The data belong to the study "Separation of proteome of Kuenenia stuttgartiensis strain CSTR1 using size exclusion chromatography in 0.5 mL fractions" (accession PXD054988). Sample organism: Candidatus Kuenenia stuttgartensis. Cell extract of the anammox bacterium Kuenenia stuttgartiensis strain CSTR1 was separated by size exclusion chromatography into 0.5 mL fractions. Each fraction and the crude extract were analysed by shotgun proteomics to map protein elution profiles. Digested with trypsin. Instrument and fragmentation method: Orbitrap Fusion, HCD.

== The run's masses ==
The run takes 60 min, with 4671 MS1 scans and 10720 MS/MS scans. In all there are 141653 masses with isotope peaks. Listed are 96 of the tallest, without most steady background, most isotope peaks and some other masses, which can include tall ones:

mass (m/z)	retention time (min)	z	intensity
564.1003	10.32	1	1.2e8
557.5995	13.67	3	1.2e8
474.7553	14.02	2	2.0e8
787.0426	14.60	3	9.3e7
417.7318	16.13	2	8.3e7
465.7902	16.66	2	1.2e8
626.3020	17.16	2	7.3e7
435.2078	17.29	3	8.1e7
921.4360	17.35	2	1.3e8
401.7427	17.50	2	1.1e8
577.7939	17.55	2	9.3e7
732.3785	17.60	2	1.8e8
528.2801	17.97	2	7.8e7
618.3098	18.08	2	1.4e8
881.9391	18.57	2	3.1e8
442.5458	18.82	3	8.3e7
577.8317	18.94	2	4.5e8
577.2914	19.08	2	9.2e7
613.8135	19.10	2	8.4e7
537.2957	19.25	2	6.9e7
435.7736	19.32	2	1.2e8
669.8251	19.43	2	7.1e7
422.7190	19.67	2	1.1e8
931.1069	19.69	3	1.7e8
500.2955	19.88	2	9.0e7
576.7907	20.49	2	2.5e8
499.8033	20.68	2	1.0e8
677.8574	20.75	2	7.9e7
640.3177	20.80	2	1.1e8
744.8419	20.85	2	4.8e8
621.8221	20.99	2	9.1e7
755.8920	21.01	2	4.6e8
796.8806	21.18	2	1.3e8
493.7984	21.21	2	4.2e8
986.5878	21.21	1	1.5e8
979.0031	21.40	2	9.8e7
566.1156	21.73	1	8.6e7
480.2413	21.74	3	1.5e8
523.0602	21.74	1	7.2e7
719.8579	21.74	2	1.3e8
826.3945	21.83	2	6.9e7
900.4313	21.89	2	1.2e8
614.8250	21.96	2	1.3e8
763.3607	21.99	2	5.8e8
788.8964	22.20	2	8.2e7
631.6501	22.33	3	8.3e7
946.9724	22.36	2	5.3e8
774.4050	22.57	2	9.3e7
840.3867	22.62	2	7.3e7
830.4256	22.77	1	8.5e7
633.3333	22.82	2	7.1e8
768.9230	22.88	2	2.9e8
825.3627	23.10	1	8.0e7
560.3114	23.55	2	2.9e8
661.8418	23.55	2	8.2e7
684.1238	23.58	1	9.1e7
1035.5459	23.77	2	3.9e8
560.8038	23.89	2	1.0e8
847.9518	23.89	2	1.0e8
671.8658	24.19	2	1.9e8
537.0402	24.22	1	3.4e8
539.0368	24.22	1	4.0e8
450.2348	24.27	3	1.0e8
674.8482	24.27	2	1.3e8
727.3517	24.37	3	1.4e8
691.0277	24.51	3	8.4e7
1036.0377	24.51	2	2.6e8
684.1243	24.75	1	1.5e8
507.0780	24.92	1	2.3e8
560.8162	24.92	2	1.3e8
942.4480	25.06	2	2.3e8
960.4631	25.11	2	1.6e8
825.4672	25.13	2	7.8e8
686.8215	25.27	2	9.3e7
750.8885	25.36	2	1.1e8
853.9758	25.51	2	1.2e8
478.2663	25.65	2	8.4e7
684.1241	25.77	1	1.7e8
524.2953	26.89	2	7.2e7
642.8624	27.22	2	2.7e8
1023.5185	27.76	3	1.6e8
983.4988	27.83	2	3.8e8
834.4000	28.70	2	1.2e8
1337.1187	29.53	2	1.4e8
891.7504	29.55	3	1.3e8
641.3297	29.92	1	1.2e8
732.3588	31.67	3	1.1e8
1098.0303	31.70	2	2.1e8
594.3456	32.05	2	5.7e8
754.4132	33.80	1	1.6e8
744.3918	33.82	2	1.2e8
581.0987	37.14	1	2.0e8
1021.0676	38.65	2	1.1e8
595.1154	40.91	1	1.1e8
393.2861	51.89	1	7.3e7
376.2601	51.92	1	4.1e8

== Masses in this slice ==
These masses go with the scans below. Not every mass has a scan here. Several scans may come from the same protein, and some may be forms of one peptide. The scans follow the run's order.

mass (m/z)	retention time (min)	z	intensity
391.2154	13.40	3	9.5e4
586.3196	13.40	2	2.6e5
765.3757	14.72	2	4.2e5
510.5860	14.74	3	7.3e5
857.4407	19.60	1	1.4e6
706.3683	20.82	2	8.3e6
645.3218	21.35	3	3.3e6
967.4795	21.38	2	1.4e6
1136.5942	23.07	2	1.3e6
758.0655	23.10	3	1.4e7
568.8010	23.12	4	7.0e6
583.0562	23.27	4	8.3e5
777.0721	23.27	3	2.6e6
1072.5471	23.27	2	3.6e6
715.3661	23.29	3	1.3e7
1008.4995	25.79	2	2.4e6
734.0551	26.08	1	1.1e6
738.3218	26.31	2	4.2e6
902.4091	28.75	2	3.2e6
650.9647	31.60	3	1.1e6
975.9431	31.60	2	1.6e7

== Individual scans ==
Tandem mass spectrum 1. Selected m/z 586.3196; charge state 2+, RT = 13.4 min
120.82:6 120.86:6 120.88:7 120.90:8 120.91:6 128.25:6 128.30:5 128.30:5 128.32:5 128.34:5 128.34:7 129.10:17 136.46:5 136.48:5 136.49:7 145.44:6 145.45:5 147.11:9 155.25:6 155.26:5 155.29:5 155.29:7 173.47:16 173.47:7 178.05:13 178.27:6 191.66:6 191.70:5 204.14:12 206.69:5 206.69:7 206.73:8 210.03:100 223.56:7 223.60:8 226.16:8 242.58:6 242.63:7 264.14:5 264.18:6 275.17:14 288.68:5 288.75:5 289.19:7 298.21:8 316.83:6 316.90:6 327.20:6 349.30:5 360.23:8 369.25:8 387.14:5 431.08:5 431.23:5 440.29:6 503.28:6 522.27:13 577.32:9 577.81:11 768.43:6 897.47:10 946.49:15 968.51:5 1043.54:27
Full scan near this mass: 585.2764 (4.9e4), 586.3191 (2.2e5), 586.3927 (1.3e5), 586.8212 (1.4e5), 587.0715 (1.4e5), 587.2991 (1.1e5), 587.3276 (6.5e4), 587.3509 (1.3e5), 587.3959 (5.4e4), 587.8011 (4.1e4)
Peptide call: KPSQEVVEAGK 99%
Source protein: Putative (Tetraheme) protein (KsCSTR_07920, A0A6G7GL72, Kuenenia stuttgartiensis)
Explained peaks:
1043.54  y10
129.10  y1-H2O
946.49  y9
275.17  y3
522.27  y10^2
204.14  y2
577.81  precursor-NH3^2
897.47  b8
577.32  precursor-H2O^2
147.11  y1
226.16  b2
768.43  b7
503.28  y5
968.51  b9

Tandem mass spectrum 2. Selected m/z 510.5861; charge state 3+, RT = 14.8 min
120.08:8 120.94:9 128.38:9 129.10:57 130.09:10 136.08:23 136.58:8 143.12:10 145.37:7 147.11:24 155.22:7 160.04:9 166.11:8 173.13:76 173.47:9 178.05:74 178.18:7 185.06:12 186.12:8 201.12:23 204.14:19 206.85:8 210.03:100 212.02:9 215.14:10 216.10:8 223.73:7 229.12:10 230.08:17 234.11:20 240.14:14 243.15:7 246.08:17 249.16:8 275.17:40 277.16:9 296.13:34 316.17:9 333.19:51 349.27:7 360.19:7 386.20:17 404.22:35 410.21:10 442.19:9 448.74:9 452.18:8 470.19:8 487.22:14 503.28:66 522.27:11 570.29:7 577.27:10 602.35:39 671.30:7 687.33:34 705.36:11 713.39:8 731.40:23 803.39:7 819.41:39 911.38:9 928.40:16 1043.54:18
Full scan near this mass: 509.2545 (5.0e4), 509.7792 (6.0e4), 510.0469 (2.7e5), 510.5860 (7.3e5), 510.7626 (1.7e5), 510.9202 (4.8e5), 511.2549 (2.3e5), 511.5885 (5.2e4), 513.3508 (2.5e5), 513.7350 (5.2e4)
Compared with scan 1, the neutral mass is about 358.11 Da heavier. Recurring here: scan 1's y1, y2, y3, y5, y10 and y10^2.
Peptide call: DNEKPSQEVVEAGK 99%
Source protein: Putative (Tetraheme) protein (KsCSTR_07920, A0A6G7GL72, Kuenenia stuttgartiensis)
Explained peaks:
503.28  y5
129.10  y1-H2O
275.17  y3
602.35  y6
404.22  y4
147.11  y1
731.40  y7
204.14  y2
1043.54  y10
386.20  y4-H2O
230.08  b2
928.40  b8
487.22  b4
522.27  y10^2
130.09  y1-NH3
442.19  internal PSQE
911.38  b8-NH3
470.19  b4-NH3
186.12  y2-H2O
713.39  y7-H2O
671.30  b6

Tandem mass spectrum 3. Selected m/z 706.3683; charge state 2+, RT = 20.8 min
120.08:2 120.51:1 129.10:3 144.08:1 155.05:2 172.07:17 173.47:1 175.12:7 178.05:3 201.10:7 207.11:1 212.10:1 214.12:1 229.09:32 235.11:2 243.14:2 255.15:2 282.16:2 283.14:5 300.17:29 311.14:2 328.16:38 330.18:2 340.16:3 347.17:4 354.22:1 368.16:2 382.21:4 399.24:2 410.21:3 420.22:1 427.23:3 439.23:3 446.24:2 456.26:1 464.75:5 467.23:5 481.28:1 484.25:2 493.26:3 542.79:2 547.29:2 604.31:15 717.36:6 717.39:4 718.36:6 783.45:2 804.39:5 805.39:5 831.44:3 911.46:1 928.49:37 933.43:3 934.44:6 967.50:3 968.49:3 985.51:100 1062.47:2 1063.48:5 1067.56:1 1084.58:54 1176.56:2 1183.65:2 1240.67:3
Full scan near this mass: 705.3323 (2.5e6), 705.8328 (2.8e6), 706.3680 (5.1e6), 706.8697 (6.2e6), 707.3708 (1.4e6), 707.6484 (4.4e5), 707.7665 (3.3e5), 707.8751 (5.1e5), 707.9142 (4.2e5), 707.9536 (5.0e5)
Peptide call: (+57.02)-GGGVVGPNLGTVGDR 45%; alternatively another sequence or form 55%
Source protein: Putative (Tetraheme) protein (KsCSTR_07920, A0A6G7GL72, Kuenenia stuttgartiensis), if the peptide is right
Explained peaks:
985.51  y10
1084.58  y11
328.16  b4
928.49  y9
229.09  b3
300.17  a4
172.07  b2
604.31  y6
201.10  a3
175.12  y1
464.75  y9^2
717.39  y7
347.17  y3
382.21  internal GPNL
968.49  y10-NH3
831.44  y8
967.50  y10-H2O
493.26  y10^2
427.23  b5
1240.67  y13
446.24  y4
547.29  y5
1183.65  y12
542.79  y11^2
399.24  a5
484.25  b6
144.08  a2
212.10  internal PN
911.46  y9-NH3
1067.56  y11-NH3
214.12  internal GGV
456.26  a6

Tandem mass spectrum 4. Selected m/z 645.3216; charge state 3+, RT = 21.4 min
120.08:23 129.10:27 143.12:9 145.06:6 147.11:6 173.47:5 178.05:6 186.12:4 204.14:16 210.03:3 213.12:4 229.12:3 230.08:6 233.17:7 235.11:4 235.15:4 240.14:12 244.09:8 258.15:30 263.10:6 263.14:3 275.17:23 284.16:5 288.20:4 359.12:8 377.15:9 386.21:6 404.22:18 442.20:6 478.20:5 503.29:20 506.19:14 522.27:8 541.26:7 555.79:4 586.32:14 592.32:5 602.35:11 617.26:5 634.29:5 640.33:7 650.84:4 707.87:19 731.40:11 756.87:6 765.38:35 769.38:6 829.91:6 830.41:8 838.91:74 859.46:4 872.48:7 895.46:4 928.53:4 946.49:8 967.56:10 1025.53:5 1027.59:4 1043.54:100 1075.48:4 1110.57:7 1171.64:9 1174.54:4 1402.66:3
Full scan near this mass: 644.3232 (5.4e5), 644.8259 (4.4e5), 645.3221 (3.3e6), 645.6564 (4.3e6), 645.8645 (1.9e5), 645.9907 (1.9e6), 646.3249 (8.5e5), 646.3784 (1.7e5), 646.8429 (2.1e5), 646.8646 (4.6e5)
Relative to scan 2, the neutral mass is about 404.21 Da heavier. The peaks in common include that scan's y2, y3, y4, y5, y6, y7, y10 and y10^2. Moved by the same mass: that scan's b2 to 634.29 (b6 here).
Peptide call: SGIFDNEKPSQEVVEAGK 99%
Source protein: Putative (Tetraheme) protein (KsCSTR_07920, A0A6G7GL72, Kuenenia stuttgartiensis)
Explained peaks:
1043.54  y10
838.91  y15^2
765.38  y14^2
258.15  b3
129.10  y1-H2O
120.08  F immonium
275.17  y3
503.29  y5
707.87  y13^2
404.22  y4
204.14  y2
506.19  internal FDNE
586.32  y11^2
240.14  b3-H2O
731.40  y7
602.35  y6
1171.64  y11
377.15  internal FDN
359.12  internal DNE
830.41  b15^2
244.09  internal NE
946.49  y9
522.27  y10^2
541.26  internal PSQEV
640.33  internal PSQEVV
442.20  internal PSQE
230.08  internal DN
145.06  b2
263.10  internal FD
147.11  y1
386.21  y4-H2O
756.87  b14-H2O^2
829.91  y15-H2O^2
1025.53  y10-H2O
634.29  b6
617.26  b6-NH3
895.46  y16^2
186.12  y2-H2O
859.46  y8
235.11  internal FD-CO
650.84  y12^2
229.12  internal EV

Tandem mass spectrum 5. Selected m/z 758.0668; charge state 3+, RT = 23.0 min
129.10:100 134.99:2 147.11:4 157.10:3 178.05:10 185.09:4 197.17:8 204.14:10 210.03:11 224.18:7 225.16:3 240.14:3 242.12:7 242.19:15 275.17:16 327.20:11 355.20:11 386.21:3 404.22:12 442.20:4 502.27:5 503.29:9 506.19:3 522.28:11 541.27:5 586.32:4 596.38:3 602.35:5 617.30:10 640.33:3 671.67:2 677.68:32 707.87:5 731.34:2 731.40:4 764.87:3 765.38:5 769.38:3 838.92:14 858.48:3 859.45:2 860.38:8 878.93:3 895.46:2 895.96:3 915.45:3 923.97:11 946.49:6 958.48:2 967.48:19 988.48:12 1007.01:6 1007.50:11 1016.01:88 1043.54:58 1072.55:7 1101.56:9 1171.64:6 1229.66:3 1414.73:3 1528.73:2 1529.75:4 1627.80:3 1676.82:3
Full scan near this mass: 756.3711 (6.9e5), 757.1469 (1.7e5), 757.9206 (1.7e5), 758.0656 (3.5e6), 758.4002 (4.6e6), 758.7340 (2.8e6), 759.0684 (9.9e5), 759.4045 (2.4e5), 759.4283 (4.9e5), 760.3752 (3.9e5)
Compared with scan 4, the neutral mass is about 338.24 Da heavier. Recurring here: that scan's y10, y10^2, y11, y11^2, y13^2, y14^2, y15^2 and y16^2. Moved by the same mass: that scan's b3 to 596.38 (b6 here).
Peptide call: KLPSGIFDNEKPSQEVVEAGK 99%
Source protein: Putative (Tetraheme) protein (KsCSTR_07920, A0A6G7GL72, Kuenenia stuttgartiensis)
Explained peaks:
129.10  y1-H2O
1016.01  y19^2
1043.54  y10
677.68  y19^3
967.48  y18^2
275.17  y3
242.19  b2
838.92  y15^2
404.22  y4
923.97  y17^2
1007.50  y19-NH3^2
522.28  y10^2
355.20  internal EKP
617.30  internal PSGIFD
204.14  y2
1101.56  b10
503.29  y5
1072.55  y20^2
224.18  b2-H2O
242.12  internal PSG
1171.64  y11
1007.01  y19-H2O^2
946.49  y9
602.35  y6
765.38  y14^2
502.27  internal PSGIF
541.27  internal PSQEV
707.87  y13^2
185.09  internal PS
586.32  y11^2
442.20  internal PSQE
1529.75  y14
147.11  y1
731.40  y7
157.10  internal PS-CO
858.48  b8
386.21  y4-H2O
225.16  b2-NH3
1414.73  y13
640.33  internal PSQEVV
1229.66  b11
506.19  internal FDNE
895.96  y16^2 isotope
1676.82  y15
596.38  b6
915.45  y17-NH3^2
859.45  y8
958.48  y18-H2O^2
895.46  y16^2

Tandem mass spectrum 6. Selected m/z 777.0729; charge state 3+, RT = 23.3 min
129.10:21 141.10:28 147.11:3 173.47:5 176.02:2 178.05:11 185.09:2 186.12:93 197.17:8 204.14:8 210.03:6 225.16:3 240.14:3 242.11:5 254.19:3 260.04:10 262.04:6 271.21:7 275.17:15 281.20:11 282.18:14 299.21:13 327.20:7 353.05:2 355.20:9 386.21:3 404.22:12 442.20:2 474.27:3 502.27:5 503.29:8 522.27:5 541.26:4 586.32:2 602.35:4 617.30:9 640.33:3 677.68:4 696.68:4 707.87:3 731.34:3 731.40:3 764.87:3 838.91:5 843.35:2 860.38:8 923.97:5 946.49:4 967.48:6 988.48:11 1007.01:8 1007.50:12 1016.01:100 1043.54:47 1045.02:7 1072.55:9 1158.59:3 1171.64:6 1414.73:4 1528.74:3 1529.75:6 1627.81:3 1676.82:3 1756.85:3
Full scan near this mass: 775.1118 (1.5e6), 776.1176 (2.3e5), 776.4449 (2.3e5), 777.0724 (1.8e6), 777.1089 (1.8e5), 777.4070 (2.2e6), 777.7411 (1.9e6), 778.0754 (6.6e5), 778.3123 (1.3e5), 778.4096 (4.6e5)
Compared with scan 5, the neutral mass is about 57.02 Da heavier. The peaks in common include scan 5's y14, y15, y15^2, y17^2, y18^2, y19^2, y19^3 and y20^2. Shifted by that mass: that scan's b2 to 299.21, b10 to 1158.59.
Peptide call: (+57.02)-KLPSGIFDNEKPSQEVVEAGK 85%; alternatively another sequence or form 15%
Source protein: Putative (Tetraheme) protein (KsCSTR_07920, A0A6G7GL72, Kuenenia stuttgartiensis)
Explained peaks:
1016.01  y19^2
186.12  b1
1043.54  y10
141.10  b2-H2O^2
129.10  y1-H2O
275.17  y3
282.18  b2-NH3
299.21  b2
1007.50  y19-NH3^2
404.22  y4
281.20  b2-H2O
355.20  internal EKP
1072.55  y20^2
617.30  internal PSGIFD
204.14  y2
503.29  y5
1007.01  y19-H2O^2
327.20  b6^2
271.21  a2
1171.64  y11
967.48  y18^2
1529.75  y14
923.97  y17^2
838.91  y15^2
242.11  internal PSG
502.27  internal PSGIF
522.27  y10^2
602.35  y6
1414.73  y13
541.26  internal PSQEV
677.68  y19^3
946.49  y9
1158.59  b10
147.11  y1
1676.82  y15
386.21  y4-H2O
707.87  y13^2
640.33  internal PSQEVV
731.40  y7
185.09  internal PS
586.32  y11^2
442.20  internal PSQE

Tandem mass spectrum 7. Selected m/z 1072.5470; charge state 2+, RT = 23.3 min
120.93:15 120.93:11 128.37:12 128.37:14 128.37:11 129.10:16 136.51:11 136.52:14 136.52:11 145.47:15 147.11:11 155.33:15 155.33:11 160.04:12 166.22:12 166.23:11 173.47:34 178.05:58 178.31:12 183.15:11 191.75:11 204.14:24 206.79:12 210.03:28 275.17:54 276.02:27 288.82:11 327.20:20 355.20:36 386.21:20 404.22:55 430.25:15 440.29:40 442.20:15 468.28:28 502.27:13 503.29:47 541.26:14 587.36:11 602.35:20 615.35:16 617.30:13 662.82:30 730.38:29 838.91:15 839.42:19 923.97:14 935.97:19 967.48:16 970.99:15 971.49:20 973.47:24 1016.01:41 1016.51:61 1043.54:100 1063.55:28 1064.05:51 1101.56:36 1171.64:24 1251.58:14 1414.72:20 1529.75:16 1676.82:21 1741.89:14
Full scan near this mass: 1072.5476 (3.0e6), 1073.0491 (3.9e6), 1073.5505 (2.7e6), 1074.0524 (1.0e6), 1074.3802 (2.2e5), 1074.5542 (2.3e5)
Relative to scan 5, this peptide measures about 128.10 Da lighter. Recurring here: that scan's y11, y13, y14, y15, y15^2, y17^2, y18^2 and y19^2. Shifted by that mass: scan 5's b6 to 468.28 (b5 here), b8 to 730.38 (b7 here), b10 to 973.47 (b9 here), b11 to 1101.56 (b10 here).
Peptide call: LPSGIFDNEKPSQEVVEAGK 99%
Source protein: Putative (Tetraheme) protein (KsCSTR_07920, A0A6G7GL72, Kuenenia stuttgartiensis)
Explained peaks:
1043.54  y10
1016.51  y19^2 isotope
404.22  y4
275.17  y3
1064.05  precursor-NH3^2
503.29  y5
1016.01  y19^2
440.29  a5
1101.56  b10
355.20  b4
730.38  b7
468.28  b5
1063.55  precursor-H2O^2
973.47  b9
1171.64  y11
204.14  y2
1676.82  y15
1414.72  y13
386.21  y4-H2O
971.49  b18^2 isotope
327.20  a4
602.35  y6
839.42  y15^2 isotope
1529.75  y14
129.10  y1-H2O
967.48  y18^2
615.35  b6
970.99  b18^2
442.20  internal PSQE
838.91  y15^2
923.97  y17^2
541.26  internal PSQEV
617.30  internal PSGIFD
502.27  internal PSGIF
183.15  a2
147.11  y1
587.36  a6

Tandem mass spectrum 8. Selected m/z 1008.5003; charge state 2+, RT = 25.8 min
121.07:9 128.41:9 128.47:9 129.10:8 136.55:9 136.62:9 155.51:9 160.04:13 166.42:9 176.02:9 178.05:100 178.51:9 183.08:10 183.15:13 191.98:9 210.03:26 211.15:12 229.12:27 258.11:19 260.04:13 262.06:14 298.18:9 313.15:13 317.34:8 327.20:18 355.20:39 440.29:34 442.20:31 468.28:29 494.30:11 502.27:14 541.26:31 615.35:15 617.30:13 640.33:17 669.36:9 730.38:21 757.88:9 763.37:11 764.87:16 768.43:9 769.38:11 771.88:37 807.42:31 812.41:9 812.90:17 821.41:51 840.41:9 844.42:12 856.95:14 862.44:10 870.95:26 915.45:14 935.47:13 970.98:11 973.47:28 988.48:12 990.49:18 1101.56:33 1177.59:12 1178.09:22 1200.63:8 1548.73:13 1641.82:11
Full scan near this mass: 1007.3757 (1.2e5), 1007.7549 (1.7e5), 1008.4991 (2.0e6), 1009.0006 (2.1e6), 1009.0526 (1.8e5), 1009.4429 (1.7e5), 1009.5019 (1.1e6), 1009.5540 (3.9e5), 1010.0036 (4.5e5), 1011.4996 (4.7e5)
Relative to scan 7, the neutral mass is about 128.09 Da lighter. Shared peaks include scan 7's b4, b5, b6, b7, b9, b10 and b18^2. Shifted by that mass: scan 7's y10 to 915.45 (y9 here), y15 to 1548.73 (y14 here).
Peptide call: LPSGIFDNEKPSQEVVEAG 95%
Source protein: Putative (Tetraheme) protein (KsCSTR_07920, A0A6G7GL72, Kuenenia stuttgartiensis)
Explained peaks:
821.41  b15^2
355.20  b4
771.88  b14^2
440.29  a5
1101.56  b10
442.20  internal PSQE
541.26  internal PSQEV
468.28  b5
973.47  b9
229.12  internal EV
870.95  b16^2
730.38  b7
258.11  y3-H2O
327.20  a4
812.90  b15-NH3^2
640.33  internal PSQEVV
615.35  b6
915.45  y9
502.27  internal PSGIF
313.15  internal PSQ
935.47  b17^2
1548.73  y14
183.15  a2
617.30  internal PSGIFD
844.42  b8
211.15  b2
970.98  b18^2
1641.82  b15
763.37  b14-NH3^2
862.44  b16-NH3^2
298.18  b3
812.41  b15-H2O^2

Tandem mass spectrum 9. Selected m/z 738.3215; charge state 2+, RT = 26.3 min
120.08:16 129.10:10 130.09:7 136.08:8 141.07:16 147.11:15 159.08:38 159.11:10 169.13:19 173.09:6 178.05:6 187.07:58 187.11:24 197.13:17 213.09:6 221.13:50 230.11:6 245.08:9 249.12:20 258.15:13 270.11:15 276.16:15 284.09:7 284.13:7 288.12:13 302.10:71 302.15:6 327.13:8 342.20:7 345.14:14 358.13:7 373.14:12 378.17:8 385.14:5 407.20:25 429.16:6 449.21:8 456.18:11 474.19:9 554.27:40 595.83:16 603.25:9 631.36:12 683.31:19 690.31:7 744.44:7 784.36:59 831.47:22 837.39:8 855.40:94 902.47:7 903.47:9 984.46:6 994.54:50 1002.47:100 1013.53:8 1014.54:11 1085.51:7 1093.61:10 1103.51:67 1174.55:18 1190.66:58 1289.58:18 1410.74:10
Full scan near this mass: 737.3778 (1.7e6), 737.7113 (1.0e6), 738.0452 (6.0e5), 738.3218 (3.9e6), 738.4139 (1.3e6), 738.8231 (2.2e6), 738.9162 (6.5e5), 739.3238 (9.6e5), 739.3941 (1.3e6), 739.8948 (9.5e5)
Peptide call: GEDATFATEFMEK 99%
Source protein: Putative (Tetraheme) protein (KsCSTR_07920, A0A6G7GL72, Kuenenia stuttgartiensis)
Explained peaks:
1002.47  y8
855.40  y7
302.10  b3
1103.51  y9
784.36  y6
187.07  b2
221.13  internal TF-CO
554.27  y4
159.08  a2
407.20  y3
249.12  internal TF
683.31  y5
1289.58  y11
1174.55  y10
120.08  F immonium
276.16  y2
147.11  y1
270.11  internal DAT-H2O
345.14  a4
288.12  internal DAT
258.15  y2-H2O
373.14  b4
456.18  b5-H2O
129.10  y1-H2O
474.19  b5
603.25  b6-H2O
245.08  internal ED
837.39  y7-H2O
449.21  internal FATE
378.17  internal TEF
1085.51  y9-H2O
284.09  b3-H2O
130.09  y1-NH3
984.46  y8-H2O
173.09  internal AT

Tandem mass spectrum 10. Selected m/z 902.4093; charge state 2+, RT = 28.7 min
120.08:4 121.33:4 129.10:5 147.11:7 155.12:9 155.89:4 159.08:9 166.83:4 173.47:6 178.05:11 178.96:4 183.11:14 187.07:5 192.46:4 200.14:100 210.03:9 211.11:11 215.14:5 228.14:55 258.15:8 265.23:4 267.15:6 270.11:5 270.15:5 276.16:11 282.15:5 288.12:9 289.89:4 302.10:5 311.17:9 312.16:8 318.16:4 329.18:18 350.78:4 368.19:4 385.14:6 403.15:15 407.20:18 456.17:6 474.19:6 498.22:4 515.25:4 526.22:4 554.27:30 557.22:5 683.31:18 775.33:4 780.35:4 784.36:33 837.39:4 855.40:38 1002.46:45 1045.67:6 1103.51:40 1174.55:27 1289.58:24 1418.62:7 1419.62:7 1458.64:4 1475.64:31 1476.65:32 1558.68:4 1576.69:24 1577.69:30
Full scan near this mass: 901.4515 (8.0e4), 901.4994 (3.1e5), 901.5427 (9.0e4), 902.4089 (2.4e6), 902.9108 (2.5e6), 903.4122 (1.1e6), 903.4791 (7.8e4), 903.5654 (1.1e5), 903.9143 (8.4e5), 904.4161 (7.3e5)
Compared with scan 9, the neutral mass is about 328.18 Da heavier. The peaks in common include scan 9's y4, y5, y6, y7, y8, y9, y10 and y11. Shifted by that mass: scan 9's b2 to 515.25 (b5 here).
Peptide call: NLTGEDATFATEFMEK 99%
Source protein: Putative (Tetraheme) protein (KsCSTR_07920, A0A6G7GL72, Kuenenia stuttgartiensis)
Explained peaks:
200.14  a2
228.14  b2
1002.46  y8
1103.51  y9
855.40  y7
784.36  y6
1476.65  y13 isotope
1475.64  y13
554.27  y4
1577.69  y14 isotope
1174.55  y10
1576.69  y14
1289.58  y11
407.20  y3
683.31  y5
329.18  b3
403.15  internal TGED
276.16  y2
211.11  b2-NH3
288.12  internal TGE
159.08  internal TG
311.17  b3-H2O
258.15  y2-H2O
312.16  b3-NH3
1419.62  y12 isotope
147.11  y1
1418.62  y12
215.14  internal LT
302.10  internal GED
129.10  y1-H2O
270.11  internal TGE-H2O
187.07  internal GE
515.25  b5
120.08  F immonium
368.19  b4-H2O
837.39  y7-H2O
498.22  b5-NH3
1558.68  y14-H2O

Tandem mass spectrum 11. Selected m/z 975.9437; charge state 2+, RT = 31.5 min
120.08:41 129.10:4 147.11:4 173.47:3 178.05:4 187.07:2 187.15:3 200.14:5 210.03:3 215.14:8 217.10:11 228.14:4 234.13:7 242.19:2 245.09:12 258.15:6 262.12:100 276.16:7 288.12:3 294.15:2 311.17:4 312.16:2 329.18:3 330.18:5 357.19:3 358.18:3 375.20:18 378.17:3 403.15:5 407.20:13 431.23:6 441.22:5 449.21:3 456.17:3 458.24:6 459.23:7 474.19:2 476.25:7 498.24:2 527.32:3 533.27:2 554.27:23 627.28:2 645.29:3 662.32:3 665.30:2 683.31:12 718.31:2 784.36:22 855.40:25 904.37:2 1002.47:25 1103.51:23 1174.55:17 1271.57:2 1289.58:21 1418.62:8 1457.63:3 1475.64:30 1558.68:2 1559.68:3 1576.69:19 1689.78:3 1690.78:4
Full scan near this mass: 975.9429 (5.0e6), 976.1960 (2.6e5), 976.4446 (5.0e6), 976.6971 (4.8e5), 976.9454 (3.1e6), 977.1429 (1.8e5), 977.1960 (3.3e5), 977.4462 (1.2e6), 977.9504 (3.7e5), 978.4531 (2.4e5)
Relative to scan 10, this peptide measures about 147.07 Da heavier. The peaks in common include scan 10's y7, y8, y9, y10, y11, y12, y13 and y14. Shifted by that mass: scan 10's b2 to 375.20 (b3 here), b3 to 476.25 (b4 here), b5 to 662.32 (b6 here).
Peptide call: FNLTGEDATFATEFMEK 99%
Source protein: Putative (Tetraheme) protein (KsCSTR_07920, A0A6G7GL72, Kuenenia stuttgartiensis)
Explained peaks:
262.12  b2
120.08  F immonium
1475.64  y13
855.40  y7
1002.47  y8
1103.51  y9
554.27  y4
784.36  y6
1289.58  y11
1576.69  y14
375.20  b3
1174.55  y10
407.20  y3
683.31  y5
245.09  b2-NH3
215.14  internal LT
1418.62  y12
476.25  b4
459.23  b4-NH3
276.16  y2
234.13  a2
258.15  y2-H2O
458.24  b4-H2O
200.14  internal NL-CO
403.15  internal TGED
147.11  y1
228.14  internal NL
129.10  y1-H2O
1690.78  y15 isotope
311.17  internal NLT-H2O
358.18  b3-NH3
288.12  internal TGE
329.18  internal NLT
1457.63  y13-H2O
187.15  internal LT-CO
645.29  y11^2
1689.78  y15
378.17  internal TEF
662.32  b6
357.19  b3-H2O
1559.68  y14-H2O isotope
449.21  internal FATE
1271.57  y11-H2O
1558.68  y14-H2O
665.30  y5-H2O
187.07  internal GE
533.27  b5

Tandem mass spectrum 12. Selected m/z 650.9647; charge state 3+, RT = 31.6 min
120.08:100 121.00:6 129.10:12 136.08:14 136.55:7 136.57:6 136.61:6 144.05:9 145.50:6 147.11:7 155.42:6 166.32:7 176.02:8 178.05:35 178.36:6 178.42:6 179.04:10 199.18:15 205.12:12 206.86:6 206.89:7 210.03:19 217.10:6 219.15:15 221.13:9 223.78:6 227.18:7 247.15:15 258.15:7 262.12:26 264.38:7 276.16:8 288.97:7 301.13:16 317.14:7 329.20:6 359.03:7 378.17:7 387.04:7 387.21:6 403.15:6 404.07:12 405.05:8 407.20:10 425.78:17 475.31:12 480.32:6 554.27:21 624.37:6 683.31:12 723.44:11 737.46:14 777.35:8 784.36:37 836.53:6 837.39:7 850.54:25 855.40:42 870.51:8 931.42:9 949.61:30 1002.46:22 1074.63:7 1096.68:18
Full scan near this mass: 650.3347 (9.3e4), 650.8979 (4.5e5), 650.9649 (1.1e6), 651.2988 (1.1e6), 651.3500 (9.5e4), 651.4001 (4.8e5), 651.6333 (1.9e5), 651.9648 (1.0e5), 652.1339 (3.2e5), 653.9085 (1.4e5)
The same neutral mass as scan 11, in a different charge state and at about the same time. Recurring here: scan 11's y1, y2, y3, y4, y5, y6, y7 and y8.
Peptide call: FNLTGEDATFATEFMEK 99%
Source protein: Putative (Tetraheme) protein (KsCSTR_07920, A0A6G7GL72, Kuenenia stuttgartiensis)
Explained peaks:
120.08  F immonium
855.40  y7
784.36  y6
262.12  b2
1002.46  y8
554.27  y4
129.10  y1-H2O
683.31  y5
407.20  y3
931.42  b9-H2O
276.16  y2
777.35  b7
147.11  y1
258.15  y2-H2O
837.39  y7-H2O
378.17  internal TEF
403.15  internal TGED

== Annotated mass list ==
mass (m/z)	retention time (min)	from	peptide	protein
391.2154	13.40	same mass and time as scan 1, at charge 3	KPSQEVVEAGK	Putative (Tetraheme) protein (A0A6G7GL72)
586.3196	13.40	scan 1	KPSQEVVEAGK	Putative (Tetraheme) protein (A0A6G7GL72)
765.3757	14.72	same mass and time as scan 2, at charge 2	DNEKPSQEVVEAGK	Putative (Tetraheme) protein (A0A6G7GL72)
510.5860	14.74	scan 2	DNEKPSQEVVEAGK	Putative (Tetraheme) protein (A0A6G7GL72)
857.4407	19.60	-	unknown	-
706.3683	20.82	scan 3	(+57.02)-GGGVVGPNLGTVGDR (only a guess)	Putative (Tetraheme) protein (A0A6G7GL72), if the peptide is right
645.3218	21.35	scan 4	SGIFDNEKPSQEVVEAGK	Putative (Tetraheme) protein (A0A6G7GL72)
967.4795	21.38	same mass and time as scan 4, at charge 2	SGIFDNEKPSQEVVEAGK	Putative (Tetraheme) protein (A0A6G7GL72)
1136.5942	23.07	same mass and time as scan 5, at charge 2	KLPSGIFDNEKPSQEVVEAGK	Putative (Tetraheme) protein (A0A6G7GL72)
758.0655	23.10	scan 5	KLPSGIFDNEKPSQEVVEAGK	Putative (Tetraheme) protein (A0A6G7GL72)
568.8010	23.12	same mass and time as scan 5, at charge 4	KLPSGIFDNEKPSQEVVEAGK	Putative (Tetraheme) protein (A0A6G7GL72)
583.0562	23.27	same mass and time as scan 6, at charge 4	(+57.02)-KLPSGIFDNEKPSQEVVEAGK	Putative (Tetraheme) protein (A0A6G7GL72)
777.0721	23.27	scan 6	(+57.02)-KLPSGIFDNEKPSQEVVEAGK	Putative (Tetraheme) protein (A0A6G7GL72)
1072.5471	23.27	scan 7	LPSGIFDNEKPSQEVVEAGK	Putative (Tetraheme) protein (A0A6G7GL72)
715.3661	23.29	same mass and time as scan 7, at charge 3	LPSGIFDNEKPSQEVVEAGK	Putative (Tetraheme) protein (A0A6G7GL72)
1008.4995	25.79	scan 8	LPSGIFDNEKPSQEVVEAG	Putative (Tetraheme) protein (A0A6G7GL72)
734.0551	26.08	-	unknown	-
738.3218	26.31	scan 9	GEDATFATEFMEK	Putative (Tetraheme) protein (A0A6G7GL72)
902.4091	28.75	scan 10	NLTGEDATFATEFMEK	Putative (Tetraheme) protein (A0A6G7GL72)
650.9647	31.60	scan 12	FNLTGEDATFATEFMEK	Putative (Tetraheme) protein (A0A6G7GL72)
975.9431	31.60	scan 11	FNLTGEDATFATEFMEK	Putative (Tetraheme) protein (A0A6G7GL72)

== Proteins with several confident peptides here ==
- Scans 1, 2, 4, 5, 6, 7, 8, 9, 10, 11 and 12: 9 peptides of Putative (Tetraheme) protein (KsCSTR_07920, A0A6G7GL72, Kuenenia stuttgartiensis). These scans cover residues 377-393 and 399-419 of its 500 residues. Scan 3 may belong here too.